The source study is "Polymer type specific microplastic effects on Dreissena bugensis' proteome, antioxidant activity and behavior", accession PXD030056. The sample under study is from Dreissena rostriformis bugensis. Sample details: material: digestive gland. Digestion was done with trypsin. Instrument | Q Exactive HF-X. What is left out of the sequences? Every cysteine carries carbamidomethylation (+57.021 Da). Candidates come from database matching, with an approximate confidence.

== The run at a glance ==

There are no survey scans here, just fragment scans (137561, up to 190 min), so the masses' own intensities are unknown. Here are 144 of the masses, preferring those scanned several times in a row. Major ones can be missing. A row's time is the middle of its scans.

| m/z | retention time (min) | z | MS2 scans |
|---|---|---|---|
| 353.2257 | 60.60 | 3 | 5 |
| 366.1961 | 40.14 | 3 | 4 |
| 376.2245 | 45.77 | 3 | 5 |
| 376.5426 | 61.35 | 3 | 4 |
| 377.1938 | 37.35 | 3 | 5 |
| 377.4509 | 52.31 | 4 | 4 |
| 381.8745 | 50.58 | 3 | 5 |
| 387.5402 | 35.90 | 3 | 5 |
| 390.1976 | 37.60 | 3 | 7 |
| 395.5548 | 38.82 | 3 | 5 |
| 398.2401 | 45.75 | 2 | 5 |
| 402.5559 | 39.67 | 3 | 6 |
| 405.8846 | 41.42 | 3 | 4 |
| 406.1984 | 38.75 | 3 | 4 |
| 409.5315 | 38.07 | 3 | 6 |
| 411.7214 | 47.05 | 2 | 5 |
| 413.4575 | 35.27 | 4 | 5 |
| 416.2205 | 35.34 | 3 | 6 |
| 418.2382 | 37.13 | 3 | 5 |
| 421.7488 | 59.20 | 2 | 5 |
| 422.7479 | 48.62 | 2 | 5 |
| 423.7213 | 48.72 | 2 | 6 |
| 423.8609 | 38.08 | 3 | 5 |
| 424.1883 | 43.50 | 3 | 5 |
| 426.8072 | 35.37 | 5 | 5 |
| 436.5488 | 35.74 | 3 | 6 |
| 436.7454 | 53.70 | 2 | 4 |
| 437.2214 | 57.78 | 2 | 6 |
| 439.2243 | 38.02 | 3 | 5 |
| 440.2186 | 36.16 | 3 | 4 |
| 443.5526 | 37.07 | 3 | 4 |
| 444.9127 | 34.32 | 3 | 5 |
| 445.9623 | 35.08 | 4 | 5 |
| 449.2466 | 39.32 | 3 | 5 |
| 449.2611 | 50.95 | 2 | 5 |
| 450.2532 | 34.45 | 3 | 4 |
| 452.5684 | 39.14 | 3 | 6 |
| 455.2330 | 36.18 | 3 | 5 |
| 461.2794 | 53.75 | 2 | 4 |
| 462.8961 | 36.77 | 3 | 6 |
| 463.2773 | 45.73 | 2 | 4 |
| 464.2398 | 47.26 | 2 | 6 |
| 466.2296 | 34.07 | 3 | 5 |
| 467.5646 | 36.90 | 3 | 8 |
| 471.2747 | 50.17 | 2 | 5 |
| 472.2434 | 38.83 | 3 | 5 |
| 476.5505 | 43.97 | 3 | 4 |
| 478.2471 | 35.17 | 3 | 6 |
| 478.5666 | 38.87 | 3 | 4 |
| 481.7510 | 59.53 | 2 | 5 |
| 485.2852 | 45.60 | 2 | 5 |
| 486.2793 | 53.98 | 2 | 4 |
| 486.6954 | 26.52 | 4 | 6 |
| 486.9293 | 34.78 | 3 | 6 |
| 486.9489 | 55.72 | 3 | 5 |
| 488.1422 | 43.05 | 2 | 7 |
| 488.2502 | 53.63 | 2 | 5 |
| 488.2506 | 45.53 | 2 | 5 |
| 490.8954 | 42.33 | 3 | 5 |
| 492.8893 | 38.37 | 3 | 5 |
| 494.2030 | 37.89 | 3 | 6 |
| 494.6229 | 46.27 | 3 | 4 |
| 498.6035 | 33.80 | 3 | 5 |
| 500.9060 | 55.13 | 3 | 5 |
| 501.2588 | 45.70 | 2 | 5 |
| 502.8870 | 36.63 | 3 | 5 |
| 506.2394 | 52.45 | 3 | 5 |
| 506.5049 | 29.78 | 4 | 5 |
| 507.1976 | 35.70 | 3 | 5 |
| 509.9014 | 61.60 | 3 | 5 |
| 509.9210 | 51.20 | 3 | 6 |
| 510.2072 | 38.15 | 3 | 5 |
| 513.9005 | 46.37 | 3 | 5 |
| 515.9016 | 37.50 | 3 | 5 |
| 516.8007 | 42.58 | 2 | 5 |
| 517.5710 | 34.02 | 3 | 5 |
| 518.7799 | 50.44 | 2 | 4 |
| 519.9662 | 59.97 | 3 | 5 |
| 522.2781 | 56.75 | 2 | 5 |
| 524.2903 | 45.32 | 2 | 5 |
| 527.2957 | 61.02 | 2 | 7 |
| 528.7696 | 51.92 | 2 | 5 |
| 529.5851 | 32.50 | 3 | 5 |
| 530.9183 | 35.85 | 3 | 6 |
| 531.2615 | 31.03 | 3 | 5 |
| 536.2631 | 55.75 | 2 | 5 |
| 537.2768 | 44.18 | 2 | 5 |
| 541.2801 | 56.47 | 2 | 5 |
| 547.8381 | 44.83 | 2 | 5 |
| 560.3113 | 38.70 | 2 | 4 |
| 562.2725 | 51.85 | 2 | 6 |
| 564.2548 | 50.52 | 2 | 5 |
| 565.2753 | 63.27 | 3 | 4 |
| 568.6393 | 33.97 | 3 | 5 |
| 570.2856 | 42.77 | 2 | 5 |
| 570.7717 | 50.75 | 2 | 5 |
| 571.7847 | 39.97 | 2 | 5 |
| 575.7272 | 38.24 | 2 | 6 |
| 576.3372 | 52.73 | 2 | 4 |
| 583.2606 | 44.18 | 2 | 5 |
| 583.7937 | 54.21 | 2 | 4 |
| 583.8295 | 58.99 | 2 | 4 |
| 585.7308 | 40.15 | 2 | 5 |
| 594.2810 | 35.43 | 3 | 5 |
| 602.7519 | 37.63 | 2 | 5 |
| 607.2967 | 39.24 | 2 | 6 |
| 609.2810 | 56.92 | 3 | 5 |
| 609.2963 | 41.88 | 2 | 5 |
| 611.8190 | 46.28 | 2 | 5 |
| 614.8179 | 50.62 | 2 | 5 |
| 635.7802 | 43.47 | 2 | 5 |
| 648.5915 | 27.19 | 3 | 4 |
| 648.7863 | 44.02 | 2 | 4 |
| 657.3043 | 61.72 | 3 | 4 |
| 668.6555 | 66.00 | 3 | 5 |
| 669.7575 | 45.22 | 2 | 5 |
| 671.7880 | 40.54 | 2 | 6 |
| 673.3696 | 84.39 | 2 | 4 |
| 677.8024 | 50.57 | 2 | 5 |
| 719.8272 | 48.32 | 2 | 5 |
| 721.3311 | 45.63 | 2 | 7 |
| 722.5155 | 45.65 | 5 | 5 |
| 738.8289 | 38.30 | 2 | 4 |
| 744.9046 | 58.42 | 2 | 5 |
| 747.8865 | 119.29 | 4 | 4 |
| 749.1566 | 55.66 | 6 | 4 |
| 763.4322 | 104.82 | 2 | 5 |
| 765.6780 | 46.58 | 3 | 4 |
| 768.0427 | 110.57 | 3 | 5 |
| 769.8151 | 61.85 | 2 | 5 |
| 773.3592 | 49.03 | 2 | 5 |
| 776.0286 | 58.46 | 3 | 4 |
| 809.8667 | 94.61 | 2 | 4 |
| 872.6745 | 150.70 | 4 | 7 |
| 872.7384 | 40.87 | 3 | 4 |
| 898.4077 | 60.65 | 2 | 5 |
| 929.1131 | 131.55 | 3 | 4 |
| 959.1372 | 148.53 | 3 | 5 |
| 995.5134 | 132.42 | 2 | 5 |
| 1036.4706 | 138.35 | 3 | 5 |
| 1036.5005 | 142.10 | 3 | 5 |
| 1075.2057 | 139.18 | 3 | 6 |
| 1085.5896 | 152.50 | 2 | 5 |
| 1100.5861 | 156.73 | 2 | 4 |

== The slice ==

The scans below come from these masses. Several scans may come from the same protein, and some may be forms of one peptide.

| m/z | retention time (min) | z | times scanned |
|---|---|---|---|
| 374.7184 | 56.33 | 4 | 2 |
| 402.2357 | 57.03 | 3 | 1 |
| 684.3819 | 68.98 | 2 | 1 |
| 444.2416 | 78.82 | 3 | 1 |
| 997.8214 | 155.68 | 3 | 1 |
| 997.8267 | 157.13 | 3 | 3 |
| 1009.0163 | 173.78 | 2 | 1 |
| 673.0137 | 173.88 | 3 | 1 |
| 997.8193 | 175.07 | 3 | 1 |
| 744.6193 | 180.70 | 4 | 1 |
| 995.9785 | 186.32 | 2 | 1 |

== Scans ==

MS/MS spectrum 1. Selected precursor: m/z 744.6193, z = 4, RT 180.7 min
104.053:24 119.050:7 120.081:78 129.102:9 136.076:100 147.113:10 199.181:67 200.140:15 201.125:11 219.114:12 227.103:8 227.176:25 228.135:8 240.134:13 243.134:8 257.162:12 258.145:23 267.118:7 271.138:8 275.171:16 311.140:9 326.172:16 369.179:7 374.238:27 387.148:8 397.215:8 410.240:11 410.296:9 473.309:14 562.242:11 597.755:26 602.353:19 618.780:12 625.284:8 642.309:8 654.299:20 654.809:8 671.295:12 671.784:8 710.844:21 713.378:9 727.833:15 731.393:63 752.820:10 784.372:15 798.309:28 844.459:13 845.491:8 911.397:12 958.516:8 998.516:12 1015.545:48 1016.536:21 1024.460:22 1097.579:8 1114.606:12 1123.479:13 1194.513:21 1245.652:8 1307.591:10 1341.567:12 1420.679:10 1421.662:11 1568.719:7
What each peak is:
147.113: y(1) +K
275.171: y(2) +Q
374.238: y(3) +V
473.309: y(4) +V
602.353: y(5) +E
731.393: y(6) +E
958.516: y(8) +NI
1015.545: y(9) +G
1114.606: y(10) +V
1245.652: y(11) +M
227.176: b(2) +IL
911.397: b(8)
1420.679: b(13)
710.844: b(13)^2
784.372: b(14)^2 +F
129.102: y(1)-H2O
257.162: y(2)-H2O
258.145: y(2)-NH3
713.378: y(6)-H2O
998.516: y(9)-NH3
1097.579: y(10)-NH3
199.181: a(2)
200.140: int. NI-CO
219.114: int. AF
227.103: int. PE
228.135: int. NI
243.134: int. IE
271.138: int. VGN
311.140: int. FY
326.172: int. PEV
104.053: imm M
120.081: imm F
136.076: imm Y
Proposed peptides:
1) ILDGEMDHIPEVAFYMVGNIEEVVQK: 99%

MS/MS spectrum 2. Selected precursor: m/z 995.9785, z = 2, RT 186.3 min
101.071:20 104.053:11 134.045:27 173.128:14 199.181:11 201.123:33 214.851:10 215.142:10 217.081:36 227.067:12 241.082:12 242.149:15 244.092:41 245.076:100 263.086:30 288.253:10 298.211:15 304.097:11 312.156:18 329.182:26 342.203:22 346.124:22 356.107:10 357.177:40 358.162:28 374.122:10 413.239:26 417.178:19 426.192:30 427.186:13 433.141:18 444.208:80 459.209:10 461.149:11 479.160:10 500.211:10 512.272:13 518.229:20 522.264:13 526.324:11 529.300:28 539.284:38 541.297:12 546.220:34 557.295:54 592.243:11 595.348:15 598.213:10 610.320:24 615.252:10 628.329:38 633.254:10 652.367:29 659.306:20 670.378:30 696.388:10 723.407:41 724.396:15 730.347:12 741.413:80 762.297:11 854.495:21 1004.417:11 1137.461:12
What each peak is:
134.045: y(1) +D
263.086: y(2) +E
479.160: y(4) +SE
592.243: y(5) +L
1137.461: y(10)
201.123: b(2) +SL
329.182: b(3) +Q
444.208: b(4) +D
557.295: b(5) +I
670.378: b(6) +I
741.413: b(7) +A
854.495: b(8) +I
245.076: y(2)-H2O
374.122: y(3)-H2O
461.149: y(4)-H2O
312.156: b(3)-NH3
426.192: b(4)-H2O
427.186: b(4)-NH3
539.284: b(5)-H2O
652.367: b(6)-H2O
723.407: b(7)-H2O
724.396: b(7)-NH3
173.128: a(2)
529.300: a(5)
217.081: int. SE
242.149: int. LQ
244.092: int. QD
298.211: int. IIA
304.097: int. GMD
342.203: int. DII
346.124: int. SEE
357.177: int. LQD
358.162: int. DEL
413.239: int. DIIA
417.178: int. LGMD
433.141: int. GMDE
459.209: int. ELSE
101.071: imm Q
104.053: imm M
Proposed peptides:
1) SLQDIIAILGMDELSEED: 99%

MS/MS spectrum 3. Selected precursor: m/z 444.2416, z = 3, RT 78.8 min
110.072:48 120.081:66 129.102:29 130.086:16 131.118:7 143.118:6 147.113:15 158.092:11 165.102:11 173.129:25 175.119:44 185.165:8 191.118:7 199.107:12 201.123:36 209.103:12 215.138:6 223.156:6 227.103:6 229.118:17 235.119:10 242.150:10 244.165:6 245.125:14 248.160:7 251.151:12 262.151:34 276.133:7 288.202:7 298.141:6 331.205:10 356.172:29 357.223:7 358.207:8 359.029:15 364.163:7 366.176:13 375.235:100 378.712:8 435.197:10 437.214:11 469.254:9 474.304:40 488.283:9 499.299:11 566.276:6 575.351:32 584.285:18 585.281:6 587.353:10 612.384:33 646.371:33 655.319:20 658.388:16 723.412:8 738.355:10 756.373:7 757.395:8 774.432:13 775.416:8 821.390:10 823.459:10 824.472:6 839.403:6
What each peak is:
175.119: y(1) +R
262.151: y(2) +S
375.235: y(3) +L
474.304: y(4) +V
575.351: y(5) +T
356.172: b(3) +FAH
469.254: b(4) +L
584.285: b(5) +D
655.319: b(6) +A
756.373: b(7) +T
158.092: y(1)-NH3
245.125: y(2)-NH3
357.223: y(3)-H2O
358.207: y(3)-NH3
658.388: y(6)-H2O
566.276: b(5)-H2O
738.355: b(7)-H2O
839.403: b(8)-H2O
191.118: a(2)
173.129: int. TV-CO
201.123: int. TV
209.103: int. AH
223.156: int. HL-CO
229.118: int. LD
251.151: int. HL
366.176: int. HLD
437.214: int. AHLD
110.072: imm H
120.081: imm F
Proposed peptides:
1) FAHLDATTVLSR: 99%

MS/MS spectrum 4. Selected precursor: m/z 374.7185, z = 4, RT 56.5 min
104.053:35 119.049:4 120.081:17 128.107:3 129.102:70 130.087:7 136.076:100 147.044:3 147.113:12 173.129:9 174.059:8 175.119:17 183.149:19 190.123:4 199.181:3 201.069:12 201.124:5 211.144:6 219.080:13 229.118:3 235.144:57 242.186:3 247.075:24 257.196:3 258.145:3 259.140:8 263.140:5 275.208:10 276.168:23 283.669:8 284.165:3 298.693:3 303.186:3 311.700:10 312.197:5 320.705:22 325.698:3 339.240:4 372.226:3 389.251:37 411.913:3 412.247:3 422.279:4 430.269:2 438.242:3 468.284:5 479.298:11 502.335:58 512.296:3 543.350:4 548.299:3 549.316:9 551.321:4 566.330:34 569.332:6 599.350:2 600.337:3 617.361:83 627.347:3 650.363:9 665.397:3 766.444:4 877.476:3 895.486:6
What each peak is:
147.113: y(1) +K
275.208: y(2) +K
422.279: y(3) +F
479.298: y(4) +G
566.330: y(5) +S
283.669: y(5)^2
665.397: y(6) +V
766.444: y(7) +T
895.486: y(8) +E
512.296: y(9)^2 +K
617.361: y(11)^2 +PL
411.913: y(11)^3
263.140: b(2) +YV
129.102: y(1)-H2O
130.087: y(1)-NH3
257.196: y(2)-H2O
877.476: y(8)-H2O
235.144: a(2)
173.129: int. TV-CO
183.149: int. PL-CO
201.124: int. TV
211.144: int. PL
242.186: int. LK
258.145: int. KE
339.240: int. PLK
468.284: int. PLKE
569.332: int. PLKET
120.081: imm F
136.076: imm Y
412.247: y(11)^3 isotope
Proposed peptides:
1) YVPLKETVSGFKK: 99%

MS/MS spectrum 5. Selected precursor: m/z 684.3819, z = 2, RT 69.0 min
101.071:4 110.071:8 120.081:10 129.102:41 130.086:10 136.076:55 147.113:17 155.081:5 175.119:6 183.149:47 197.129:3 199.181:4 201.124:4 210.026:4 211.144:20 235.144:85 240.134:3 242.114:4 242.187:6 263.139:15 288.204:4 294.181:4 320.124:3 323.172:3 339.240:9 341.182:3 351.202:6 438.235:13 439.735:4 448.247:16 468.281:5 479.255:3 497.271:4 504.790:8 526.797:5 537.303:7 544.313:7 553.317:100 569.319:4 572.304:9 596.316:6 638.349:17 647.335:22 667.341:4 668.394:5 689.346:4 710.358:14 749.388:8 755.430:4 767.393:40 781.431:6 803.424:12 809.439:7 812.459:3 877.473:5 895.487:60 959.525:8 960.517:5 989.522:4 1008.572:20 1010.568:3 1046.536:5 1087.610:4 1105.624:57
Compared with scan 4, the neutral mass is about 128.10 Da lighter. The peaks in common include scan 4's b(2) and y(1). Moved by the same mass: that scan's y(3) to 294.181 (y(2) here), y(4) to 351.202 (y(3) here), y(5) to 438.235 (y(4) here), y(6) to 537.303 (y(5) here), y(7) to 638.349 (y(6) here).
What each peak is:
147.113: y(1) +K
294.181: y(2) +F
351.202: y(3) +G
438.235: y(4) +S
537.303: y(5) +V
638.349: y(6) +T
767.393: y(7) +E
895.487: y(8) +K
448.247: y(8)^2
1008.572: y(9) +L
504.790: y(9)^2
1105.624: y(10) +P
553.317: y(10)^2
263.139: b(2) +YV
129.102: y(1)-H2O
130.086: y(1)-NH3
749.388: y(7)-H2O
877.473: y(8)-H2O
439.735: y(8)-NH3^2
1087.610: y(10)-H2O
544.313: y(10)-H2O^2
235.144: a(2)
183.149: int. PL-CO
197.129: int. VP
201.124: int. TV
211.144: int. PL
242.187: int. LK
339.240: int. PLK
468.281: int. PLKE
668.394: int. PLKETV
120.081: imm F
136.076: imm Y
Proposed peptides:
1) YVPLKETVSGFK: 99%

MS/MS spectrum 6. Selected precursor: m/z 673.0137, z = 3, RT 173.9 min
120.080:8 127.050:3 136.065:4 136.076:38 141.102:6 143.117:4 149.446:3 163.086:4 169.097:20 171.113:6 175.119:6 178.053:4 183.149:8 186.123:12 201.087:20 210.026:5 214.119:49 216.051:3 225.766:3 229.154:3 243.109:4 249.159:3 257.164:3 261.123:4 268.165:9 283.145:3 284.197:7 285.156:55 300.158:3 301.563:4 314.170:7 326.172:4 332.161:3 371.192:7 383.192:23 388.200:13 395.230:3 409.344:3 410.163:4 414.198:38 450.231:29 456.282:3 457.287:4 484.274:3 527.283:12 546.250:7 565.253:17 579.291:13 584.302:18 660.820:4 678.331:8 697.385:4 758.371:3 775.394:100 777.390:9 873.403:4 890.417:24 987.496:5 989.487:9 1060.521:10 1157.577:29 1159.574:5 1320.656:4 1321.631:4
What each peak is:
175.119: y(1) +R
450.231: y(4) +STS
565.253: y(5) +D
678.331: y(6) +L
775.394: y(7) +P
388.200: y(7)^2
890.417: y(8) +D
989.487: y(9) +V
1060.521: y(10) +A
1157.577: y(11) +P
579.291: y(11)^2
1320.656: y(12) +Y
660.820: y(12)^2
214.119: b(2) +[+43.0058]-GI
285.156: b(3) +A
414.198: b(4) +E
527.283: b(5) +L
584.302: b(6) +G
697.385: b(7) +I
758.371: y(7)-NH3
873.403: y(8)-NH3
186.123: a(2)
257.164: a(3)
141.102: int. PA-CO
143.117: int. LG-CO
169.097: int. PA
171.113: int. LG
201.087: int. AE
261.123: int. YP
268.165: int. PAV
284.197: int. LGI
314.170: int. IAE
326.172: int. DPL
332.161: int. YPA
371.192: int. AELG
383.192: int. PAVD
136.076: imm Y
Proposed peptides:
1) [+43.0058]-GIAELGIYPAVDPLDSTSR: 90%

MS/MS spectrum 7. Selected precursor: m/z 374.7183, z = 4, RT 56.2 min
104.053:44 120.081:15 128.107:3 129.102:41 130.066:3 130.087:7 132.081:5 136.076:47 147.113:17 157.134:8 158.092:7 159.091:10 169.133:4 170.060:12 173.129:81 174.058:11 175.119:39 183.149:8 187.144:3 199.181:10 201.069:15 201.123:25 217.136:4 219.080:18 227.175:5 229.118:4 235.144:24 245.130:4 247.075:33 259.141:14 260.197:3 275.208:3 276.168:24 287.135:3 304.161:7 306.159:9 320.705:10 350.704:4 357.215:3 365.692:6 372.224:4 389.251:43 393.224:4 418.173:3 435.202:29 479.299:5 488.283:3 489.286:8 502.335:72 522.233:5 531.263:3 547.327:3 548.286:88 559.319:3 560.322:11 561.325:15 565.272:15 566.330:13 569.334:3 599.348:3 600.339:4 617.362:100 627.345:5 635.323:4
Same precursor as scan 4 and at about the same time. Shared peaks include scan 4's y(1), y(2), y(4), y(5) and y(11)^2.
What each peak is:
147.113: y(1) +K
275.208: y(2) +K
479.299: y(4) +GF
566.330: y(5) +S
617.362: y(11)^2
129.102: y(1)-H2O
130.087: y(1)-NH3
560.322: y(10)-NH3^2
245.130: b(2)-H2O
235.144: a(2)
569.334: int. PLKET
120.081: imm F
136.076: imm Y
Proposed peptides:
1) YVPLKETVSGFKK: 90%

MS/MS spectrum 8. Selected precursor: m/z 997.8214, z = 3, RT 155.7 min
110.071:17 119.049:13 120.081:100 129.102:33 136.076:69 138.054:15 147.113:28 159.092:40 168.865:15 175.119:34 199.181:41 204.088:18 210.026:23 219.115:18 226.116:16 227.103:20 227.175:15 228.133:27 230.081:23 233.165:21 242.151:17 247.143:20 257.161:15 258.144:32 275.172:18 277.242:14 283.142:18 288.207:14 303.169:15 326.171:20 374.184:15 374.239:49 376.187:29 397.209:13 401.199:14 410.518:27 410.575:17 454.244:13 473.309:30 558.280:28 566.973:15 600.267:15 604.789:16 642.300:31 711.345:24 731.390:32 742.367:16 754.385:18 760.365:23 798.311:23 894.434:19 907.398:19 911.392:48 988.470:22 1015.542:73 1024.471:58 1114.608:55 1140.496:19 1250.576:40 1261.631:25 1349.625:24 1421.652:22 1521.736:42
Compared with scan 1, this peptide measures about 15.99 Da heavier. Shared peaks include scan 1's b(8), y(1), y(2), y(3), y(4), y(6), y(9) and y(10).
What each peak is:
147.113: y(1) +K
275.172: y(2) +Q
374.239: y(3) +V
473.309: y(4) +V
731.390: y(6) +EE
1015.542: y(9) +GNI
1114.608: y(10) +V
227.175: b(2) +IL
911.392: b(8)
1024.471: b(9) +I
1250.576: b(11) +PE
129.102: y(1)-H2O
257.161: y(2)-H2O
258.144: y(2)-NH3
199.181: a(2)
219.115: int. AF
227.103: int. PE
228.133: int. NI
326.171: int. PEV
397.209: int. PEVA
110.071: imm H
120.081: imm F
136.076: imm Y
Proposed peptides:
1) ILDGEMDHIPEVAFYM[+15.9949]VGNIEEVVQK: 99%

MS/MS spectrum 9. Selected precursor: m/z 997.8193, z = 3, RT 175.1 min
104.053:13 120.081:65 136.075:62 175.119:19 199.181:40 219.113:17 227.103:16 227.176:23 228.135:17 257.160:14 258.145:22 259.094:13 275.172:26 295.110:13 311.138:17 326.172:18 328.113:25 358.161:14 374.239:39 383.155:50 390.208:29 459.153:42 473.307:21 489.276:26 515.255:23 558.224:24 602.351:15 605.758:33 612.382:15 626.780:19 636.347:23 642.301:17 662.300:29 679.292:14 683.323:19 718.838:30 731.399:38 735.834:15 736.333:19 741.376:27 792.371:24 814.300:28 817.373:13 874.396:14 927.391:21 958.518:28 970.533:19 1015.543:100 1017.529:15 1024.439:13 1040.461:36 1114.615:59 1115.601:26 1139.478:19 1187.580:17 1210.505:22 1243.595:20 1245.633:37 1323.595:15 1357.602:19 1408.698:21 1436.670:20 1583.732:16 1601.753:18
The same precursor as scan 8, but 19 min later. A modification may sit on another residue here, which would move the fragments between the two sites. Recurring here: that scan's b(2), y(2), y(3), y(4), y(6), y(9) and y(10).
What each peak is:
275.172: y(2) +QK
374.239: y(3) +V
473.307: y(4) +V
602.351: y(5) +E
731.399: y(6) +E
958.518: y(8) +NI
1015.543: y(9) +G
1114.615: y(10) +V
1245.633: y(11) +M
1408.698: y(12) +Y
227.176: b(2) +IL
927.391: b(8)
1040.461: b(9) +I
683.323: b(12)^2 +PEV
1436.670: b(13) +A
718.838: b(13)^2
1583.732: b(14) +F
792.371: b(14)^2
257.160: y(2)-H2O
258.145: y(2)-NH3
199.181: a(2)
219.113: int. AF
227.103: int. PE
228.135: int. NI
259.094: int. EE
295.110: int. YM
311.138: int. FY
326.172: int. PEV
358.161: int. EEV
104.053: imm M
120.081: imm F
136.075: imm Y
Proposed peptides:
1) ILDGEM[+15.9949]DHIPEVAFYMVGNIEEVVQK: 99%

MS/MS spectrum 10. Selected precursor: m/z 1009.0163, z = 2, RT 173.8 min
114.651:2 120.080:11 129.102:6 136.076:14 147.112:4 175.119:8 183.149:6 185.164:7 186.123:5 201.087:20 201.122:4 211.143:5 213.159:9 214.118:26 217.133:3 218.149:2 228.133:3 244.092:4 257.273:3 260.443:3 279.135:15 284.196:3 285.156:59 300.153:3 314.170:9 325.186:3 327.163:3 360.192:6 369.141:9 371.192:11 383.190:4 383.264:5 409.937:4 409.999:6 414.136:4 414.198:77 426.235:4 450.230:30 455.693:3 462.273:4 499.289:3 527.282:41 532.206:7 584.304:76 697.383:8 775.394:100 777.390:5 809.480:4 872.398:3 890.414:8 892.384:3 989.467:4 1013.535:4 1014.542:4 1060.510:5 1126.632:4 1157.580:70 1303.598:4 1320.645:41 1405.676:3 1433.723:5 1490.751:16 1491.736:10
Same neutral mass as scan 6, in a different charge state and at about the same time. Recurring here: scan 6's b(6), b(7), y(1), y(4), y(7), y(8), y(11) and y(12).
What each peak is:
175.119: y(1) +R
450.230: y(4) +STS
775.394: y(7) +PLD
890.414: y(8) +D
1157.580: y(11) +PAV
1320.645: y(12) +Y
1433.723: y(13) +I
1490.751: y(14) +G
214.118: b(2) +[+43.0058]-GI
285.156: b(3) +A
414.198: b(4) +E
527.282: b(5) +L
584.304: b(6) +G
697.383: b(7) +I
186.123: a(2)
499.289: a(5)
183.149: int. PL-CO
201.087: int. AE
211.143: int. PL
284.196: int. LGI
300.153: int. ELG
314.170: int. IAE
371.192: int. AELG
383.190: int. PAVD
136.076: imm Y
Proposed peptides:
1) [+43.0058]-GIAELGIYPAVDPLDSTSR: 90%

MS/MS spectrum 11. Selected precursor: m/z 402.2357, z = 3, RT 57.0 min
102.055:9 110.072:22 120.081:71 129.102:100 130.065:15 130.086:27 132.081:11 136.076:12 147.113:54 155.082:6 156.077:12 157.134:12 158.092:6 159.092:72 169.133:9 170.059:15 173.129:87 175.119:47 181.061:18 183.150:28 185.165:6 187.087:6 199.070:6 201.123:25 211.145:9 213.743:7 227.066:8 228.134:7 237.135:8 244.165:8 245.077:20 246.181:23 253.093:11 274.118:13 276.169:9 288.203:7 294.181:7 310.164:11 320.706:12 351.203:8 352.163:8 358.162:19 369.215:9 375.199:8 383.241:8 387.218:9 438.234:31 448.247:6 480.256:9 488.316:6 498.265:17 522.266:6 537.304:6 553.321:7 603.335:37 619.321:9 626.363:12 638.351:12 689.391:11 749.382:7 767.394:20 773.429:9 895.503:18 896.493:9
Relative to scan 5, this peptide measures about 163.06 Da lighter. Shared peaks include that scan's y(2), y(3), y(4), y(5), y(6), y(7), y(8)^2 and y(10)^2.
What each peak is:
147.113: y(1) +K
294.181: y(2) +F
351.203: y(3) +G
438.234: y(4) +S
537.304: y(5) +V
638.351: y(6) +T
767.394: y(7) +E
448.247: y(8)^2 +K
553.321: y(10)^2 +PL
369.215: y(10)^3
129.102: y(1)-H2O
130.086: y(1)-NH3
276.169: y(2)-H2O
749.382: y(7)-H2O
375.199: y(7)-H2O^2
211.145: b(4)-NH3^2
169.133: a(2)
102.055: imm E
120.081: imm F
Proposed peptides:
1) VPLKETVSGFK: 99%

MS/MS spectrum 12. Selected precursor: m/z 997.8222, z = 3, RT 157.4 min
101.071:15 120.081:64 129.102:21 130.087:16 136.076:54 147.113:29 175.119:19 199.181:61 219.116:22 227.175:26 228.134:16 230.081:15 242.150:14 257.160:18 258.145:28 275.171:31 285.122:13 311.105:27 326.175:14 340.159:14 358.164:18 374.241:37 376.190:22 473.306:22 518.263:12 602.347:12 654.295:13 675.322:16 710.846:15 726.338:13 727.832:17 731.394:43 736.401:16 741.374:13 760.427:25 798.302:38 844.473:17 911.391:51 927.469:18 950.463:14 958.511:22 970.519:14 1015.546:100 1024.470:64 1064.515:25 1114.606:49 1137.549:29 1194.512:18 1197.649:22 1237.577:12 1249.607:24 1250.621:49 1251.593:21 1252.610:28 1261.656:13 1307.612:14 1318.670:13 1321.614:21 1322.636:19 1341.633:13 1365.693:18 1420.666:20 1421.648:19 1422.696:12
The same precursor as scan 8, but 2 min later. Recurring here: that scan's b(9), y(1), y(2), y(3), y(4), y(6), y(9) and y(10).
What each peak is:
147.113: y(1) +K
275.171: y(2) +Q
374.241: y(3) +V
473.306: y(4) +V
602.347: y(5) +E
731.394: y(6) +E
844.473: y(7) +I
958.511: y(8) +N
1015.546: y(9) +G
1114.606: y(10) +V
1261.656: y(11) +M[+15.9949]
227.175: b(2) +IL
911.391: b(8)
1024.470: b(9) +I
675.322: b(12)^2 +PEV
1420.666: b(13) +A
710.846: b(13)^2
129.102: y(1)-H2O
130.087: y(1)-NH3
257.160: y(2)-H2O
258.145: y(2)-NH3
1197.649: y(11)-CH4SO
927.469: y(16)-NH3^2
199.181: a(2)
228.134: int. NI
311.105: int. YM[+15.9949]
101.071: imm Q
120.081: imm F
136.076: imm Y
Proposed peptides:
1) ILDGEMDHIPEVAFYM[+15.9949]VGNIEEVVQK: 99%

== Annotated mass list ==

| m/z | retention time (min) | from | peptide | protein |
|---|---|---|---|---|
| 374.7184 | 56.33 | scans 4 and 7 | YVPLKETVSGFKK | ATP synthase subunit beta (A0A9D4HJY7) |
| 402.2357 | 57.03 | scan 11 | VPLKETVSGFK | ATP synthase subunit beta (A0A9D4HJY7) |
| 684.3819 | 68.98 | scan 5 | YVPLKETVSGFK | ATP synthase subunit beta (A0A9D4HJY7) |
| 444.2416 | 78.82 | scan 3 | FAHLDATTVLSR | ATP synthase subunit beta (A0A9D4HJY7) |
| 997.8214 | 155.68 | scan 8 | ILDGEMDHIPEVAFYM[+15.9949]VGNIEEVVQK | ATP synthase subunit beta (A0A9D4HJY7) |
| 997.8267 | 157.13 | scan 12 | ILDGEMDHIPEVAFYM[+15.9949]VGNIEEVVQK | ATP synthase subunit beta (A0A9D4HJY7) |
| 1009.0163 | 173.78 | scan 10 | [+43.0058]-GIAELGIYPAVDPLDSTSR | ATP synthase subunit beta (A0A9D4HJY7) |
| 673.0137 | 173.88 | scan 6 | [+43.0058]-GIAELGIYPAVDPLDSTSR | ATP synthase subunit beta (A0A9D4HJY7) |
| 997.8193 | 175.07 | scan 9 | ILDGEM[+15.9949]DHIPEVAFYMVGNIEEVVQK | ATP synthase subunit beta (A0A9D4HJY7) |
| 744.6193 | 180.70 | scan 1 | ILDGEMDHIPEVAFYMVGNIEEVVQK | ATP synthase subunit beta (A0A9D4HJY7) |
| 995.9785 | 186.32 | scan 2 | SLQDIIAILGMDELSEED | ATP synthase subunit beta (A0A9D4HJY7) |

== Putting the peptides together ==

- Scans 1, 2, 3, 4, 5, 6, 7, 8, 9, 10, 11 and 12: 7 peptides of ATP synthase subunit beta (DPMN_063231, A0A9D4HJY7, Dreissena polymorpha). These scans cover residues 371-401, 428-445 and 476-514 of its 523 residues.